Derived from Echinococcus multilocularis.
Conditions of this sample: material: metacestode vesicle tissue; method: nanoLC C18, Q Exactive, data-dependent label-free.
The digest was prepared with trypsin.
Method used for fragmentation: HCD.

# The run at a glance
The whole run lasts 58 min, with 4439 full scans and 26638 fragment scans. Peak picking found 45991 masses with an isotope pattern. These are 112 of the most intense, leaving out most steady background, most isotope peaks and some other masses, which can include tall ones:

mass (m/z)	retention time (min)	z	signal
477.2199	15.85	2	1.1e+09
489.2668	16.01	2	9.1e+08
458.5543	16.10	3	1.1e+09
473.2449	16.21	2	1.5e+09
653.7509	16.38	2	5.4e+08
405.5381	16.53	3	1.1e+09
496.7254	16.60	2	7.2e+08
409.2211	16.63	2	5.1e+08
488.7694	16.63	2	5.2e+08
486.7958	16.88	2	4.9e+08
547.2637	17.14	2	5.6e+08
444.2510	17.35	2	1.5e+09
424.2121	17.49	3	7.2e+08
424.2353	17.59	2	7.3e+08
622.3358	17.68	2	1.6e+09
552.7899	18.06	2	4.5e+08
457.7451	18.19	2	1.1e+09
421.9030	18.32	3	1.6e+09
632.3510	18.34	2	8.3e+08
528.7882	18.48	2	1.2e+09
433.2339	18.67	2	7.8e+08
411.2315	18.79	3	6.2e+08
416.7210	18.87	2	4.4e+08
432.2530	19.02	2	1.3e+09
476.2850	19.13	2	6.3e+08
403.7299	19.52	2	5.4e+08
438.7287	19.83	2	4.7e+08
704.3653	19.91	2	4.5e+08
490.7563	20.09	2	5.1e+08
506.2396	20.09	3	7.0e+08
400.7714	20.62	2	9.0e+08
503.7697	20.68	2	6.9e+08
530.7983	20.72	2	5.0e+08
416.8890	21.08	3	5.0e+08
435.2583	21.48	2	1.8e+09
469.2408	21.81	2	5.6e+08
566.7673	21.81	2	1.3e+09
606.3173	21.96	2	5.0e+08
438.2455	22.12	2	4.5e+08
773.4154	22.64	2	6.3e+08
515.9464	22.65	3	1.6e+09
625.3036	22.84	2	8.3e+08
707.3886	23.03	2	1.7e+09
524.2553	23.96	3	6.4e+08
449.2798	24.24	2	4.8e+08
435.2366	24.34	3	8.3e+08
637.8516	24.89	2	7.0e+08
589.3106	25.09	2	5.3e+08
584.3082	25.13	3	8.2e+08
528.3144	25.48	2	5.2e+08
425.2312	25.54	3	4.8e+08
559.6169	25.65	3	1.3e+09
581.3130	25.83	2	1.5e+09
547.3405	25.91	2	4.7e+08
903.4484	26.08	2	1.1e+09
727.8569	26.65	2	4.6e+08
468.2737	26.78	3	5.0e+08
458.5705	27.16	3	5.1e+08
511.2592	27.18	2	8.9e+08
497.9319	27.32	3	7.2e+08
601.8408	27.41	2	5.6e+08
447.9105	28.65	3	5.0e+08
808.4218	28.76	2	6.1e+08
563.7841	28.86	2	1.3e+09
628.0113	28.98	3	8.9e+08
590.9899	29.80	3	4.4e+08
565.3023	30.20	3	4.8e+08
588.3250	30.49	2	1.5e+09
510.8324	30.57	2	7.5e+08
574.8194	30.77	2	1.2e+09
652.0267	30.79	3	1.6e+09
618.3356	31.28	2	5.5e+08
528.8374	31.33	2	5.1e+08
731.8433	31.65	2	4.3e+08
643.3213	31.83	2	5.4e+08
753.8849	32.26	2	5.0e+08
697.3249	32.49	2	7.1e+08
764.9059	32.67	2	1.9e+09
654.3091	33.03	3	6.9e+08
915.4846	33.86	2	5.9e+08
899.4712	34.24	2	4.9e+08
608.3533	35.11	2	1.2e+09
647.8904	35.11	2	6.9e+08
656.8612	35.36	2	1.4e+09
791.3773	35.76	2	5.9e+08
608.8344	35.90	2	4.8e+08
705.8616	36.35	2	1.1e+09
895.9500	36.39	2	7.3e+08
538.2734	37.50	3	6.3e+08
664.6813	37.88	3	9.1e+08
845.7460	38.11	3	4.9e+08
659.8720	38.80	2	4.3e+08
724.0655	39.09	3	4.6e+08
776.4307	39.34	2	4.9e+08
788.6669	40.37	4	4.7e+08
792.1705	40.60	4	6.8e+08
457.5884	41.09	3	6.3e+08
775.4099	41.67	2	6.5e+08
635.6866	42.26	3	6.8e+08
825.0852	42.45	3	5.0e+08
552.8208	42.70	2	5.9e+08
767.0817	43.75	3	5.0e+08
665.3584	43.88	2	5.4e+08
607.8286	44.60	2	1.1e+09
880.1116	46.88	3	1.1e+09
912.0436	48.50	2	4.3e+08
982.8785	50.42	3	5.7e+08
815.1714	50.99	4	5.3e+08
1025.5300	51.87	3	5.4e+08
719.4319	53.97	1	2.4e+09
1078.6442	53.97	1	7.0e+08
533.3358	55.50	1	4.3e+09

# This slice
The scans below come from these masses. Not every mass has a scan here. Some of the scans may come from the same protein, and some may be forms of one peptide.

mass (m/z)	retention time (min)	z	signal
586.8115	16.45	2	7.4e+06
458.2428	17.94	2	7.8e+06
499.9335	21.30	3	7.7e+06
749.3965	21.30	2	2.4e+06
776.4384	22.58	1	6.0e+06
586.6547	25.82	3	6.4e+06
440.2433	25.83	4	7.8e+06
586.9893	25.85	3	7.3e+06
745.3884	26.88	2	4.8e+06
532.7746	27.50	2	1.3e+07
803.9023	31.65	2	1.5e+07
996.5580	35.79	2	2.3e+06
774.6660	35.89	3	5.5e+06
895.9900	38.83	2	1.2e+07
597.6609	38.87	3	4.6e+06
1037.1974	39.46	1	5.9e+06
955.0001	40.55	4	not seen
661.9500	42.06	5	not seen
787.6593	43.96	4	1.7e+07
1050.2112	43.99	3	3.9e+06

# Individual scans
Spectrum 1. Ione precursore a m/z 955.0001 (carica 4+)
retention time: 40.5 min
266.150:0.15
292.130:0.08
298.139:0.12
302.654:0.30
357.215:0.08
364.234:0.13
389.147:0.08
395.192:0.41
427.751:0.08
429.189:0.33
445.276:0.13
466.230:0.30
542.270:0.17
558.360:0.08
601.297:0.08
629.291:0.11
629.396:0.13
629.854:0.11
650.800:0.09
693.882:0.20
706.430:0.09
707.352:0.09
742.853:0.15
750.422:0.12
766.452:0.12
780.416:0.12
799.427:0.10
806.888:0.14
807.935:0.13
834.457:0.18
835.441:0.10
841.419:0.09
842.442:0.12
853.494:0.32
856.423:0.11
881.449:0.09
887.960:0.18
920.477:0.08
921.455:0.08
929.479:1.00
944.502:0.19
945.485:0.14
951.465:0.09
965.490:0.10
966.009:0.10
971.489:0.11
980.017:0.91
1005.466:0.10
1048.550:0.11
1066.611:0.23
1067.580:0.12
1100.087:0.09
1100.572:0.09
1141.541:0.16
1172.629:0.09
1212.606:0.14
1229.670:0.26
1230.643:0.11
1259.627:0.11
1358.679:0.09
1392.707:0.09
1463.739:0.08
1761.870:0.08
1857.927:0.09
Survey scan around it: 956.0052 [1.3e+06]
Fragment annotation:
y(4): 445.276
y(5): 558.360
y(6): 629.396
y(7): 766.452
y(8): 853.494
y(10): 1066.611
y(11): 1229.670
y(12): 1392.707
y(13): 1463.739
y(17): 1857.927
y(17)++: 929.479
b(2): 292.130
b(3): 429.189
b(4): 542.270
b(10)++: 629.854
b(11)++: 693.882
b(12)++: 750.422
b(13)++: 807.935
b(14)++: 887.960
b(15)++: 944.502
b(16)++: 980.017
b(21)++: 1212.606
y(3)-NH3: 357.215
y(17)-H2O++: 920.477
b(6)-H2O: 780.416
b(13)-NH3++: 799.427
b(16)-NH3++: 971.489
int APP: 266.150
int PAE: 298.139
int LHL: 364.234
int IDC(cam): 389.147
int PPAE: 395.192
int PPAEA: 466.230
int PPAEAY: 629.291
Possible peptides:
1. YQHLKQPLHLQIDC(cam)LAPPAEAYYNVSHALAQVK selected as M+1 (confidence 0.98)
From: KH domain containing RNA binding signal (EmuJ_000507000, A0A068XZB5)

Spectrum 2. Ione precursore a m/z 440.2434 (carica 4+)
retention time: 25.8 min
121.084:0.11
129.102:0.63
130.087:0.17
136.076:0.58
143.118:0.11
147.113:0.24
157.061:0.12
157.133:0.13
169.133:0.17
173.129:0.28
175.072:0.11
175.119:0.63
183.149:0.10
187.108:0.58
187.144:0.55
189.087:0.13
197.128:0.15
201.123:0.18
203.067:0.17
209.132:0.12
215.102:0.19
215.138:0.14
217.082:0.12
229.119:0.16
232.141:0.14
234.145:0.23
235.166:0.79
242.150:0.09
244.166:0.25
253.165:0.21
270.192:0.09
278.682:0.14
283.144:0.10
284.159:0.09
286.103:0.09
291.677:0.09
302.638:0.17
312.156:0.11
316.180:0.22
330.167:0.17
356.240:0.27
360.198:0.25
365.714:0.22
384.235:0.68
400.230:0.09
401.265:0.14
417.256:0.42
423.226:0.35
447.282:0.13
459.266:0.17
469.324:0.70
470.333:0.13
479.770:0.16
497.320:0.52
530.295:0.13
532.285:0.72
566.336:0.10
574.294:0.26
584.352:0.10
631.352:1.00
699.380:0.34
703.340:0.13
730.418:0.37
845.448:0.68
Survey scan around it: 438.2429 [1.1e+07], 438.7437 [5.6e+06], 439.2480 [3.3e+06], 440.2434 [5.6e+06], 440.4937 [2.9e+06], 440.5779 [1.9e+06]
Fragment annotation:
y(1): 175.119
y(3): 417.256
y(3)++: 209.132
y(4): 532.285
y(5): 631.352
y(5)++: 316.180
y(6): 730.418
y(6)++: 365.714
y(7): 845.448
y(7)++: 423.226
y(8)++: 479.770
y(9)++: 530.295
b(2): 270.192
b(4): 384.235
b(5): 497.320
b(6): 584.352
b(7): 699.380
y(3)-NH3: 400.230
b(2)-NH3: 253.165
b(6)-H2O: 566.336
a(4): 356.240
a(5): 469.324
int IS-CO: 173.129
int SD-CO: 175.072
int DV-CO: 187.108
int TL-CO: 187.144
int DT-CO: 189.087
int TL-H2O: 197.128
int IS: 201.123
int SD: 203.067
int DV: 215.102
int TL: 215.138
int DT: 217.082
int LD: 229.119
int DTL-H2O: 312.156
int DTL: 330.167
Possible peptides:
1. LRGGISDTLDVVDNKR (confidence 0.99)
From: KH domain containing RNA binding signal (EmuJ_000507000, A0A068XZB5)
Probably mixed in: FKLQVEDVQGR/3 at m/z 440.24, with y(2) 232.141, y(3) 360.198, y(4) 459.266, y(5) 574.294, y(6) 703.340

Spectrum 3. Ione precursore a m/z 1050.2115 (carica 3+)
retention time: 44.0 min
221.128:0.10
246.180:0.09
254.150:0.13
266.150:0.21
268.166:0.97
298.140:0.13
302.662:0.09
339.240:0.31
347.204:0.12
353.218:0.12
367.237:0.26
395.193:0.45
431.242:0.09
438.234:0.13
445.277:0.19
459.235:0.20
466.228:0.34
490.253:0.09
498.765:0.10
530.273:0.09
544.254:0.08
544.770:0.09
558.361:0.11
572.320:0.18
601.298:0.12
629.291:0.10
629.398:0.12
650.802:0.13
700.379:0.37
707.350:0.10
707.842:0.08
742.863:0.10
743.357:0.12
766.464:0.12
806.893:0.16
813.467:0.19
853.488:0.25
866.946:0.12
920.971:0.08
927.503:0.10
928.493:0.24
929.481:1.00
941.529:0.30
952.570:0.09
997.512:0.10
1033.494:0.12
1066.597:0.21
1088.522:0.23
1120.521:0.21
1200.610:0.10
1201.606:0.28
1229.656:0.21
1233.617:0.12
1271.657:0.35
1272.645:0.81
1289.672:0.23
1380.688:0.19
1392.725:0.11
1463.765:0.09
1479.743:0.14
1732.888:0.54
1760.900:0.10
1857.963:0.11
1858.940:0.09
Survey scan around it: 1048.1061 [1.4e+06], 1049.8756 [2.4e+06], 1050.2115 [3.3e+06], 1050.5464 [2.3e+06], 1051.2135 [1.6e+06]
Fragment annotation:
y(2): 246.180
y(4): 445.277
y(5): 558.361
y(6): 629.398
y(7): 766.464
y(8): 853.488
y(9): 952.570
y(10): 1066.597
y(11): 1229.656
y(12): 1392.725
y(13): 1463.765
y(16): 1760.900
y(17): 1857.963
y(17)++: 929.481
b(11): 1289.672
y(17)-NH3++: 920.971
b(4)-NH3: 459.235
b(5)-NH3: 572.320
b(6)-NH3: 700.379
b(7)-NH3: 813.467
b(8)-H2O: 927.503
b(8)-NH3: 928.493
b(9)-NH3: 1088.522
b(9)-NH3++: 544.770
b(10)-H2O: 1200.610
b(10)-NH3: 1201.606
b(10)-NH3++: 601.298
b(11)-H2O: 1271.657
b(11)-NH3: 1272.645
int APP: 266.150
int PAE: 298.140
int PPAE: 395.193
int PPAEA: 466.228
int PPAEAY: 629.291
Possible peptides:
1. QPLHLQIDC(cam)LAPPAEAYYNVSHALAQVK selected as M+2 (confidence 0.90)
From: KH domain containing RNA binding signal (EmuJ_000507000, A0A068XZB5)

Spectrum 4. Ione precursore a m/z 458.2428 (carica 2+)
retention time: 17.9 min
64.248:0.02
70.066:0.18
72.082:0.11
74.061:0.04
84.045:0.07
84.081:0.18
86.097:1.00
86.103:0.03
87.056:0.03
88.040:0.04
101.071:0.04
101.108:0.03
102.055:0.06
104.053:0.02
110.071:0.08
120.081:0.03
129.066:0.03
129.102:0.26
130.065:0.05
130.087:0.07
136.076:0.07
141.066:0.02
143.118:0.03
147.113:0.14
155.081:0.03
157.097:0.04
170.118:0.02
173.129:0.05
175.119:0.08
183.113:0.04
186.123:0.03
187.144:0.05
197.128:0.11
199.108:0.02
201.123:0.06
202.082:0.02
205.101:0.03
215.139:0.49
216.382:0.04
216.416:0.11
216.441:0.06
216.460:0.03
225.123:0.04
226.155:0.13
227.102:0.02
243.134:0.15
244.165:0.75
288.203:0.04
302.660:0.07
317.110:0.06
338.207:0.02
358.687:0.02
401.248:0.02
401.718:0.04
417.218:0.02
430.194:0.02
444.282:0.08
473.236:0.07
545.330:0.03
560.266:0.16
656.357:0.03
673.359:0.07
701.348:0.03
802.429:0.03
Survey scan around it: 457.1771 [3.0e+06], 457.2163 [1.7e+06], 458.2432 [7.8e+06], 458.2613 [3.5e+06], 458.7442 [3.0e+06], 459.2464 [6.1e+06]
Fragment annotation:
y(1): 147.113
y(2): 244.165
y(5): 473.236
y(6): 560.266
b(2): 243.134
y(1)-H2O: 129.102
y(1)-NH3: 130.087
y(2)-H2O: 226.155
b(2)-H2O: 225.123
b(3)-H2O: 338.207
a(1): 102.055
a(2): 215.139
int LS-CO: 173.129
int LS-H2O: 183.113
int LS: 201.123
int SGG: 202.082
int SGGD: 317.110
imm. P: 70.066
imm. E-H2O: 84.045
imm. K-NH3: 84.081
imm. L/I: 86.097
imm. D: 88.040
imm. K: 101.108
Possible peptides:
1. ELLSGGDPK (confidence 0.99)
From: KH domain containing RNA binding signal (EmuJ_000507000, A0A068XZB5)

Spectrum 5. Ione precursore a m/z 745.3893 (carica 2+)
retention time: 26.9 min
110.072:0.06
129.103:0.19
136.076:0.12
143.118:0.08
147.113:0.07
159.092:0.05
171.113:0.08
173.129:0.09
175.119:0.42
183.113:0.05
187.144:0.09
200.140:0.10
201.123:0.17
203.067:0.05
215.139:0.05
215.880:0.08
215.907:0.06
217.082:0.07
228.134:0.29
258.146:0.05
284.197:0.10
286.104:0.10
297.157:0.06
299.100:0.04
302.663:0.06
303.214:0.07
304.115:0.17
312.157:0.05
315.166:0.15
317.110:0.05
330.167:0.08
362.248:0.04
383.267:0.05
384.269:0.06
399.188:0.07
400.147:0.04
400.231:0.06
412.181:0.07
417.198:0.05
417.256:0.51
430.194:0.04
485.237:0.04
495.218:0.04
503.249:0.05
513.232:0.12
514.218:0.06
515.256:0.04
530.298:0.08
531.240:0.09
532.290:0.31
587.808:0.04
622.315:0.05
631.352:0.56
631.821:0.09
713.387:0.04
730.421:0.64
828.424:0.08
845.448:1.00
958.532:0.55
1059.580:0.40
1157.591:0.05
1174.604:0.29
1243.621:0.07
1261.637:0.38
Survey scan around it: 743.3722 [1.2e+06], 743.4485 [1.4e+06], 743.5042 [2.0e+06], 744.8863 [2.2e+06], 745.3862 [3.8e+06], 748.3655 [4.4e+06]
Fragment annotation:
y(1): 175.119
y(2): 303.214
y(3): 417.256
y(5): 631.352
y(6): 730.421
y(7): 845.448
y(8): 958.532
y(9): 1059.580
y(9)++: 530.298
y(10): 1174.604
y(10)++: 587.808
y(11): 1261.637
b(3): 228.134
b(4): 315.166
b(5): 430.194
b(6): 531.240
y(3)-NH3: 400.231
y(4)-NH3: 515.256
y(7)-NH3: 828.424
y(10)-NH3: 1157.591
y(11)-H2O: 1243.621
y(11)-H2O++: 622.315
b(4)-H2O: 297.157
b(5)-H2O: 412.181
b(6)-H2O: 513.232
a(3): 200.140
a(6): 503.249
int GI-CO: 143.118
int GI: 171.113
int IS-CO: 173.129
int IS-H2O: 183.113
int TL-CO: 187.144
int IS: 201.123
int SD: 203.067
int TL: 215.139
int DT: 217.082
int GIS: 258.146
int SDT-H2O: 286.104
int SDT: 304.115
int DTL-H2O: 312.157
int DTL: 330.167
int ISDT: 417.198
Possible peptides:
1. GGISDTLDVVDNKR selected as M+1 (confidence 0.99)
From: KH domain containing RNA binding signal (EmuJ_000507000, A0A068XZB5)

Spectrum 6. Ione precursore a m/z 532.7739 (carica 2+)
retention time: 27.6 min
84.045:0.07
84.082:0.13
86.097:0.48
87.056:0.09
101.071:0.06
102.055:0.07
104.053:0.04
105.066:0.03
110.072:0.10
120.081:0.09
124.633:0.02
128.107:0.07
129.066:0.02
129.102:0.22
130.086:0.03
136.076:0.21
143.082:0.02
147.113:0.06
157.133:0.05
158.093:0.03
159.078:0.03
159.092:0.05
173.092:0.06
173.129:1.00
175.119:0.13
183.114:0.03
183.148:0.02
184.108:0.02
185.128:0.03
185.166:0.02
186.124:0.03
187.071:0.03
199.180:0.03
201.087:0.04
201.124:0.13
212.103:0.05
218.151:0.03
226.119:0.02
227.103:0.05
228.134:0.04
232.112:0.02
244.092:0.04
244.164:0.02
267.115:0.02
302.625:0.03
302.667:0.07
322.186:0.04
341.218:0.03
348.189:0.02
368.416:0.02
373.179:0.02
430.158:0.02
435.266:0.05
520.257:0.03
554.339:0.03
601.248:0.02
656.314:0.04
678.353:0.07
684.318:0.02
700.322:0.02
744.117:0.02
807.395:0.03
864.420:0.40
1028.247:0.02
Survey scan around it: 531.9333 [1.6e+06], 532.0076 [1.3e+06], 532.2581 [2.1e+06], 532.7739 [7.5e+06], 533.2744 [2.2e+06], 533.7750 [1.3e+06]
Fragment annotation:
y(1): 175.119
y(2): 322.186
y(3): 435.266
y(5): 678.353
y(6): 807.395
y(7): 864.420
b(2): 201.124
y(1)-NH3: 158.093
b(2)-H2O: 183.114
a(2): 173.129
int GE-CO: 159.078
int GE: 187.071
int EN: 244.092
int GENE: 430.158
imm. E-H2O: 84.045
imm. L/I: 86.097
imm. N: 87.056
imm. E: 102.055
imm. F: 120.081
Possible peptides:
1. SIGENELFR (confidence 0.99)
From: KH domain containing RNA binding signal (EmuJ_000507000, A0A068XZB5)

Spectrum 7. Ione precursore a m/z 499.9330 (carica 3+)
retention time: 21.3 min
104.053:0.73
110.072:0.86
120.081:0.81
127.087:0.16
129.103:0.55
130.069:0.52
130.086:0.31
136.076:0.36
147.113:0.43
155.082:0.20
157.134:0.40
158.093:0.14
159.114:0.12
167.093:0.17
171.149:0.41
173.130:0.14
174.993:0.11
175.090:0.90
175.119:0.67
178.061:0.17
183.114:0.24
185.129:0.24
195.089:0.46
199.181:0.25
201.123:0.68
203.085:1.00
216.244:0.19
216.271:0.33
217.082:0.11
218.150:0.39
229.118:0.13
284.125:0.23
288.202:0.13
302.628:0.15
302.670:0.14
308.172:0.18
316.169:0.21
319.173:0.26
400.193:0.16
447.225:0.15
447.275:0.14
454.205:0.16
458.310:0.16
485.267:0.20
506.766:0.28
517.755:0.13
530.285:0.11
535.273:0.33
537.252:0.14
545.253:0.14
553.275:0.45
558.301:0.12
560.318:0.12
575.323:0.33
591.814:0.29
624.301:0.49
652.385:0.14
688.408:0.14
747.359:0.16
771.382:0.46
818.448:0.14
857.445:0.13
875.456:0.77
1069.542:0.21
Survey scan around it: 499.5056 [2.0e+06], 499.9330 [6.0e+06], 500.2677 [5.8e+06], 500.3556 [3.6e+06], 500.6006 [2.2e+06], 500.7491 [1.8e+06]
Fragment annotation:
y(1): 147.113
y(2): 218.150
y(8): 875.456
y(9)++: 506.766
y(10): 1069.542
y(10)++: 535.273
y(11)++: 591.814
b(2): 203.085
b(3): 316.169
y(1)-H2O: 129.103
y(1)-NH3: 130.086
y(2)-NH3: 201.123
y(8)-H2O: 857.445
a(2): 175.090
int LGH: 308.172
imm. M: 104.053
imm. H: 110.072
Possible peptides:
1. MAILGHGSLRDEAK (confidence 0.99)
From: KH domain containing RNA binding signal (EmuJ_000507000, A0A068XZB5)

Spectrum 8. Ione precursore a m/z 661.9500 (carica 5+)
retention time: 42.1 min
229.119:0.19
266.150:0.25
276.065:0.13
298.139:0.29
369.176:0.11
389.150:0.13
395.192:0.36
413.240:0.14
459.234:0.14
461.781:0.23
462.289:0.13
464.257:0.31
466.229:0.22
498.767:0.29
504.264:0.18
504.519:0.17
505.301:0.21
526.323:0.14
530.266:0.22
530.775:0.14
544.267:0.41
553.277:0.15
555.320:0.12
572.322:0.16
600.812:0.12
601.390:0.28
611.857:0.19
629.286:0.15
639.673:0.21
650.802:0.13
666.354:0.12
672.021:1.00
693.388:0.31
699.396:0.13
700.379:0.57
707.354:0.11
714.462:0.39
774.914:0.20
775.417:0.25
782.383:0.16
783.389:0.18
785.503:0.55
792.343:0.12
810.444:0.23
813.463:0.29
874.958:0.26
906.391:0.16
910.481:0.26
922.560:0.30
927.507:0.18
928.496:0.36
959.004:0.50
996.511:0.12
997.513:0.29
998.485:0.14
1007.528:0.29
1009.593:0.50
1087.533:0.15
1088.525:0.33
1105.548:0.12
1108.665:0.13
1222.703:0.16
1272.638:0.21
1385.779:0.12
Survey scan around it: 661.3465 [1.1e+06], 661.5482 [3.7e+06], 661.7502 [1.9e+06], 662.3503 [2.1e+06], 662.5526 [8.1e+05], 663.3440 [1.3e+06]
Fragment annotation:
y(6): 714.462
y(7): 785.503
y(8): 922.560
y(8)++: 461.781
y(9): 1009.593
y(9)++: 505.301
y(10): 1108.665
y(11): 1222.703
y(11)++: 611.857
y(12): 1385.779
y(12)++: 693.388
y(13)++: 774.914
y(14)++: 810.444
y(15)++: 874.958
y(16)++: 910.481
y(17)++: 959.004
y(17)+++: 639.673
y(18)++: 1007.528
y(18)+++: 672.021
b(9): 1105.548
b(9)++: 553.277
b(4)-NH3: 459.234
b(5)-NH3: 572.322
b(6)-H2O: 699.396
b(6)-NH3: 700.379
b(7)-NH3: 813.463
b(8)-H2O: 927.507
b(8)-NH3: 928.496
b(8)-H2O++: 464.257
b(9)-H2O: 1087.533
b(9)-NH3: 1088.525
b(9)-H2O++: 544.267
b(10)-H2O++: 600.812
b(11)-NH3: 1272.638
int ID: 229.119
int APP: 266.150
int DC(cam): 276.065
int PAE: 298.139
int PAEA: 369.176
int IDC(cam): 389.150
int PPAE: 395.192
int PPAEA: 466.229
y(13)++ isotope: 775.417
Possible peptides:
1. QPLHLQIDC(cam)LAPPAEAYYNVSHALAQVKR selected as M+3 (confidence 0.99)
From: KH domain containing RNA binding signal (EmuJ_000507000, A0A068XZB5)

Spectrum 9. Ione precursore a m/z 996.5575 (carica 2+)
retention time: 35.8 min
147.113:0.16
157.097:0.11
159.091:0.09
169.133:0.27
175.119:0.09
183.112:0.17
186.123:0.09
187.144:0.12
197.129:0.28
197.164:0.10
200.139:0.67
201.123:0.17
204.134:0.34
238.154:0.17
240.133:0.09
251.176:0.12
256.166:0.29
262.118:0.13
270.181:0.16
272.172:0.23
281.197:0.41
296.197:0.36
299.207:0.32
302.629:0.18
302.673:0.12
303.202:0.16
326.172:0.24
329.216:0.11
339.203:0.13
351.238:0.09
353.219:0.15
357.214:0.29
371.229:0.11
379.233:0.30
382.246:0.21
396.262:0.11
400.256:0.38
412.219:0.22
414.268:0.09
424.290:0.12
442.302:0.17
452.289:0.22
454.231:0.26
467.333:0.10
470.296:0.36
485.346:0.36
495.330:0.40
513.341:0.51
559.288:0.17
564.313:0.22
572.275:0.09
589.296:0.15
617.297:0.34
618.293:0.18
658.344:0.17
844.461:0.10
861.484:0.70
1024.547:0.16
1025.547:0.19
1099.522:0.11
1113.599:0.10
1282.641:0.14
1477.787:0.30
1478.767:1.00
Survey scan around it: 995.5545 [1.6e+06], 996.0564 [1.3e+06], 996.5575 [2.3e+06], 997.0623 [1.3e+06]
Fragment annotation:
y(1): 147.113
y(2): 204.134
y(3): 303.202
y(5): 564.313
y(8): 861.484
y(9): 1024.547
b(2): 200.139
b(3): 299.207
b(4): 400.256
b(5): 513.341
b(15)++: 844.461
y(2)-H2O: 186.123
b(2)-NH3: 183.112
b(3)-H2O: 281.197
b(4)-H2O: 382.246
b(5)-H2O: 495.330
a(5): 485.346
int PVE: 326.172
int KVT: 329.216
int PSIN: 412.219
int KVTI: 442.302
int PVEQ: 454.231
int PSINF: 559.288
int PVEQY: 617.297
y(9) isotope: 1025.547
Possible peptides:
1. AKVTIPVEQYPSINFVGK selected as M+2 (confidence 0.75)
2. AKVTIPVEQ(deam)YPSINFVGK selected as M+1 (confidence 0.25)
From: KH domain containing RNA binding signal (EmuJ_000507000, A0A068XZB5)

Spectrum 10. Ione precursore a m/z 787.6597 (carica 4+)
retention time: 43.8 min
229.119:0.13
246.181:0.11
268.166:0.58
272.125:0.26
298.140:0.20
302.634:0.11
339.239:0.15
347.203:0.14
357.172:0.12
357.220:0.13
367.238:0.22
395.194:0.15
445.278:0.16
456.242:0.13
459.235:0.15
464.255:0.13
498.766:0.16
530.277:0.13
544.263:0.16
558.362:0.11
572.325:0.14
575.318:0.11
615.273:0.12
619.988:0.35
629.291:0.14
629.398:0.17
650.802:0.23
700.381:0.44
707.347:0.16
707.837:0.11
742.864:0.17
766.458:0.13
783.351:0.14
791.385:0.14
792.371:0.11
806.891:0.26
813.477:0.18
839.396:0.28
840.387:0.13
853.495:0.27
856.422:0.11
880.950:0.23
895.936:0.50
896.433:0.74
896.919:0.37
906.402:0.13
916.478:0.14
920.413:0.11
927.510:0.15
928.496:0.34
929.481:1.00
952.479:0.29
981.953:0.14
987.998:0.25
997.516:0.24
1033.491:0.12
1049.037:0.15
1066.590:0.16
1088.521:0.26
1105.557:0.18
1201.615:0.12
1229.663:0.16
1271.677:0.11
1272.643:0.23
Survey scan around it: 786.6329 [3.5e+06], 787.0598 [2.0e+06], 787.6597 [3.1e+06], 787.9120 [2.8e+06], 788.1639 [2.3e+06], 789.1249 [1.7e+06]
Fragment annotation:
y(2): 246.181
y(4): 445.278
y(5): 558.362
y(6): 629.398
y(7): 766.458
y(8): 853.495
y(10): 1066.590
y(11): 1229.663
y(16)++: 880.950
y(17)++: 929.481
y(17)+++: 619.988
b(9): 1105.557
b(4)-NH3: 459.235
b(5)-NH3: 572.325
b(6)-NH3: 700.381
b(8)-H2O: 927.510
b(8)-NH3: 928.496
b(8)-H2O++: 464.255
b(9)-NH3: 1088.521
b(10)-NH3: 1201.615
b(11)-NH3: 1272.643
int ID: 229.119
int AEA: 272.125
int PAE: 298.140
int PPAE: 395.194
int PPAEAY: 629.291
Possible peptides:
1. QPLHLQIDC(cam)LAPPAEAYYNVSHALAQVK selected as M+1 (confidence 0.90)
From: KH domain containing RNA binding signal (EmuJ_000507000, A0A068XZB5)

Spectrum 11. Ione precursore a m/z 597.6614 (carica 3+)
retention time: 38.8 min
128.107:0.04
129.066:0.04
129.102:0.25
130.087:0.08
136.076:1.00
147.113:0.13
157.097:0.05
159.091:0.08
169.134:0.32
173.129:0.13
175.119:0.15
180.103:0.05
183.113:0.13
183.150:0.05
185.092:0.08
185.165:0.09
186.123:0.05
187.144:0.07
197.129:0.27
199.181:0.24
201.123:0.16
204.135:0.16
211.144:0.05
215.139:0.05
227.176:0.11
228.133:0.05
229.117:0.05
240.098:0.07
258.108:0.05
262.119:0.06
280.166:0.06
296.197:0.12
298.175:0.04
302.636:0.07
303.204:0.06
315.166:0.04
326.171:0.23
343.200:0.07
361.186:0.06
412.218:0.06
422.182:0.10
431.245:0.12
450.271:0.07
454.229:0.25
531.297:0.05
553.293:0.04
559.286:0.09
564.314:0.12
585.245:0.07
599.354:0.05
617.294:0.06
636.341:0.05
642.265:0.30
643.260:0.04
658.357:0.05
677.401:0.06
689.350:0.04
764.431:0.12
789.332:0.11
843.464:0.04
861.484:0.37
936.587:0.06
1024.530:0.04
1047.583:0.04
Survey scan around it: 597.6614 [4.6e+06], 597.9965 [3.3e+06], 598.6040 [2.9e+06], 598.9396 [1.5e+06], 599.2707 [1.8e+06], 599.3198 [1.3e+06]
Fragment annotation:
y(1): 147.113
y(2): 204.135
y(3): 303.204
y(4): 450.271
y(5): 564.314
y(6): 677.401
y(7): 764.431
y(8): 861.484
y(8)++: 431.245
b(2): 201.123
y(1)-H2O: 129.102
y(1)-NH3: 130.087
y(2)-H2O: 186.123
b(2)-H2O: 183.113
b(3)-H2O: 296.197
a(2): 173.129
int VG: 157.097
int PV-CO: 169.134
int IP-CO: 183.150
int PS: 185.092
int TI-CO: 187.144
int PV: 197.129
int IP: 211.144
int TI: 215.139
int IN: 228.133
int VE: 229.117
int EQ-H2O: 240.098
int EQ: 258.108
int NF: 262.119
int PSI-H2O: 280.166
int PSI: 298.175
int SIN: 315.166
int PVE: 326.171
int NFV: 361.186
int PSIN: 412.218
int PVEQ: 454.229
int PSINF: 559.286
int PVEQY: 617.294
int PSINFV: 658.357
imm. Y: 136.076
Possible peptides:
1. VTIPVEQYPSINFVGK (confidence 0.99)
From: KH domain containing RNA binding signal (EmuJ_000507000, A0A068XZB5)
Probably mixed in: LIAWYDNEFGYSC(cam)R/3 at m/z 598.60, with y(1) 175.119, b(2) 227.176, y(3) 422.182, y(4) 585.245, y(5) 642.265, y(6) 789.332

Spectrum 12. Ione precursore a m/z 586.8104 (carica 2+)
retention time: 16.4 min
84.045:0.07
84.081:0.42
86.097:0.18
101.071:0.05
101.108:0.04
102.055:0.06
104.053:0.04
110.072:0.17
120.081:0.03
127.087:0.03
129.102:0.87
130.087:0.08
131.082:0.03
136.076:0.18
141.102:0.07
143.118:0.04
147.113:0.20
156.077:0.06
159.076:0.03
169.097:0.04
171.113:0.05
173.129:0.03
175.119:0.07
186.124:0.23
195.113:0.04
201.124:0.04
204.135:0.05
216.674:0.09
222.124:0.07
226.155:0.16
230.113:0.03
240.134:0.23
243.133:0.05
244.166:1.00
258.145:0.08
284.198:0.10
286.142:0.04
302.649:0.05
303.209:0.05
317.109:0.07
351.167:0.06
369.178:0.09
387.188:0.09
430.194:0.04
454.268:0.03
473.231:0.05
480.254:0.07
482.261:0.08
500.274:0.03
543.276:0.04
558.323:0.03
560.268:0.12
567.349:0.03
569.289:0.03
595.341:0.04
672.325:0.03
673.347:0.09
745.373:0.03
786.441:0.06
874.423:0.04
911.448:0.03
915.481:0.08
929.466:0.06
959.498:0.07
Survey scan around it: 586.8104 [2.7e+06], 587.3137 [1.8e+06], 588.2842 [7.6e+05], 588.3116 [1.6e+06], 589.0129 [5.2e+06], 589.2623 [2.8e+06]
Relative to scan 4, the neutral mass is about 257.14 Da heavier. The peaks in common include that scan's y(1), y(2), y(5) and y(6). Shifted by that mass: scan 4's b(2) to 500.274 (b(4) here).
Fragment annotation:
y(1): 147.113
y(2): 244.166
y(5): 473.231
y(6): 560.268
y(7): 673.347
y(8): 786.441
y(9): 915.481
b(2): 258.145
b(3): 387.188
b(4): 500.274
b(9): 929.466
y(1)-H2O: 129.102
y(1)-NH3: 130.087
y(2)-H2O: 226.155
b(2)-H2O: 240.134
b(3)-H2O: 369.178
b(4)-H2O: 482.261
b(5)-H2O: 595.341
b(9)-H2O: 911.448
a(1): 102.055
int LS-CO: 173.129
int LS: 201.124
int EL: 243.133
int SGGD: 317.109
imm. E-H2O: 84.045
imm. K-NH3: 84.081
imm. L/I: 86.097
imm. K: 101.108
Possible peptides:
1. EKELLSGGDPK (confidence 0.99)
From: KH domain containing RNA binding signal (EmuJ_000507000, A0A068XZB5)

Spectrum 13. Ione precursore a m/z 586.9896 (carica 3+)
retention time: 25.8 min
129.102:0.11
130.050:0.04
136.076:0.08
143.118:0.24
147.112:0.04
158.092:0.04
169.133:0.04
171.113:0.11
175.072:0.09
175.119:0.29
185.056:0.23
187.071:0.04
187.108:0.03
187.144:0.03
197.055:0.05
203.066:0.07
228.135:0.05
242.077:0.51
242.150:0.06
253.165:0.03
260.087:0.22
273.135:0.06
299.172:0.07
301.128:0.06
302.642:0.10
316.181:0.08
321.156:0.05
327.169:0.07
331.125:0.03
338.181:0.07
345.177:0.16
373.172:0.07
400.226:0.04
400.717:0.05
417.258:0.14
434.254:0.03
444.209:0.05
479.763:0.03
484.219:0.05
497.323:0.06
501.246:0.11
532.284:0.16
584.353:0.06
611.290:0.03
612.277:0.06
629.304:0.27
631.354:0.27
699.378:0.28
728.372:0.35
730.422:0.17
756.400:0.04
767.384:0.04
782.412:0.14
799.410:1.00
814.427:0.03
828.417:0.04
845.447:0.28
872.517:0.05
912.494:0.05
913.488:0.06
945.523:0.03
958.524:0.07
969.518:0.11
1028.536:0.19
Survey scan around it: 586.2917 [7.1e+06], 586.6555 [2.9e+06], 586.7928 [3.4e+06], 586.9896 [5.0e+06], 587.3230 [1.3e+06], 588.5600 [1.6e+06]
Fragment annotation:
y(1): 175.119
y(3): 417.258
y(4): 532.284
y(5): 631.354
y(5)++: 316.181
y(6): 730.422
y(7): 845.447
y(8): 958.524
y(8)++: 479.763
b(5): 497.323
b(6): 584.353
b(7): 699.378
b(8)++: 400.717
b(10): 1028.536
b(14)++: 728.372
y(1)-NH3: 158.092
y(3)-NH3: 400.226
y(7)-NH3: 828.417
y(15)-NH3++: 814.427
b(2)-NH3: 253.165
b(8)-H2O: 782.412
int GGI: 228.135
int GISD: 373.172
Possible peptides:
1. LRGGISDTLDVVDNKR selected as M+1 (confidence 0.99)
From: KH domain containing RNA binding signal (EmuJ_000507000, A0A068XZB5)

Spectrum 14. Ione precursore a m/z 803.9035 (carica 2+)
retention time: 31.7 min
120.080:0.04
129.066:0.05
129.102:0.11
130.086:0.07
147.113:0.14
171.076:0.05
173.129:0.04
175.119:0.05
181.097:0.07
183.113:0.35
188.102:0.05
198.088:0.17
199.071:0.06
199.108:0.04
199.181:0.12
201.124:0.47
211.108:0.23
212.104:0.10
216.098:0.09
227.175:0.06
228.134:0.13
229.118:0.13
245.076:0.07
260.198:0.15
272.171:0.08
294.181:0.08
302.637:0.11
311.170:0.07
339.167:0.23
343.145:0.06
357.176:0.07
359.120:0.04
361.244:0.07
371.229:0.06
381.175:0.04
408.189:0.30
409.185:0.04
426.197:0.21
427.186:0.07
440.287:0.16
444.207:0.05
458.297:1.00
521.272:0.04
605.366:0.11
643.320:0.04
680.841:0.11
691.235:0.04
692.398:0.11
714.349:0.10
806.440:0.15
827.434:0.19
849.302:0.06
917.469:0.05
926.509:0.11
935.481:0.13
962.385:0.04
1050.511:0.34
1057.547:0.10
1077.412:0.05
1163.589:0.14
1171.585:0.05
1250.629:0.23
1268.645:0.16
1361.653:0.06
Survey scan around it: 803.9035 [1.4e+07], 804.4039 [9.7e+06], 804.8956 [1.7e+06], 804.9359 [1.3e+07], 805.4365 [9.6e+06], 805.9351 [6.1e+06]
Fragment annotation:
y(1): 147.113
y(2): 260.198
y(3): 361.244
y(4): 458.297
y(5): 605.366
y(6): 692.398
y(7): 806.440
y(8): 935.481
y(9): 1050.511
y(10): 1163.589
y(11): 1250.629
b(2): 229.118
b(3): 357.176
b(4): 444.207
y(1)-H2O: 129.102
y(1)-NH3: 130.086
y(4)-H2O: 440.287
y(8)-H2O: 917.469
y(12)-NH3: 1361.653
y(12)-H2O++: 680.841
b(2)-H2O: 211.108
b(3)-H2O: 339.167
b(4)-H2O: 426.197
b(4)-NH3: 427.186
a(2): 201.124
int PT-H2O: 181.097
int QS-CO: 188.102
int QS-H2O: 198.088
int PT: 199.108
int QS: 216.098
int VQ: 228.134
int DE: 245.076
int DEN: 359.120
imm. F: 120.080
Possible peptides:
1. EVQSLDENSFPTLK (confidence 0.99)
From: KH domain containing RNA binding signal (EmuJ_000507000, A0A068XZB5)

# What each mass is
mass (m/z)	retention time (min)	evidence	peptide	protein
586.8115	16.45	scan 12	EKELLSGGDPK	KH domain containing RNA binding signal (A0A068XZB5)
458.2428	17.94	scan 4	ELLSGGDPK	KH domain containing RNA binding signal (A0A068XZB5)
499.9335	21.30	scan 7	MAILGHGSLRDEAK	KH domain containing RNA binding signal (A0A068XZB5)
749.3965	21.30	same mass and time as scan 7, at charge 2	MAILGHGSLRDEAK	KH domain containing RNA binding signal (A0A068XZB5)
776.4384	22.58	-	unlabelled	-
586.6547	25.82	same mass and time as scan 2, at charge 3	LRGGISDTLDVVDNKR	KH domain containing RNA binding signal (A0A068XZB5)
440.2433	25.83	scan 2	LRGGISDTLDVVDNKR	KH domain containing RNA binding signal (A0A068XZB5)
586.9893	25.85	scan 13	LRGGISDTLDVVDNKR selected as M+1	KH domain containing RNA binding signal (A0A068XZB5)
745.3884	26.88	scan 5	GGISDTLDVVDNKR selected as M+1	KH domain containing RNA binding signal (A0A068XZB5)
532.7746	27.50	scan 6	SIGENELFR	KH domain containing RNA binding signal (A0A068XZB5)
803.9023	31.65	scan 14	EVQSLDENSFPTLK	KH domain containing RNA binding signal (A0A068XZB5)
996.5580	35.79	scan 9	AKVTIPVEQYPSINFVGK selected as M+2 (uncertain)	KH domain containing RNA binding signal (A0A068XZB5)
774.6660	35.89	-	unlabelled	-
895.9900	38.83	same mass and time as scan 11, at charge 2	VTIPVEQYPSINFVGK	KH domain containing RNA binding signal (A0A068XZB5)
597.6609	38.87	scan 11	VTIPVEQYPSINFVGK	KH domain containing RNA binding signal (A0A068XZB5)
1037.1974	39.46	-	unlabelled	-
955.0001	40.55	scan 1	YQHLKQPLHLQIDC(cam)LAPPAEAYYNVSHALAQVK selected as M+1	KH domain containing RNA binding signal (A0A068XZB5)
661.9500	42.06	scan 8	QPLHLQIDC(cam)LAPPAEAYYNVSHALAQVKR selected as M+3	KH domain containing RNA binding signal (A0A068XZB5)
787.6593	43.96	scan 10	QPLHLQIDC(cam)LAPPAEAYYNVSHALAQVK selected as M+1	KH domain containing RNA binding signal (A0A068XZB5)
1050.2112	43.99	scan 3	QPLHLQIDC(cam)LAPPAEAYYNVSHALAQVK selected as M+2	KH domain containing RNA binding signal (A0A068XZB5)

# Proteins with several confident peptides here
- Scans 1, 2, 3, 4, 5, 6, 7, 8, 9, 10, 11, 12, 13 and 14: 12 peptides of KH domain containing RNA binding signal (EmuJ_000507000, A0A068XZB5). These scans cover residues 20-58, 63-80 and 100-158 of its 318 residues.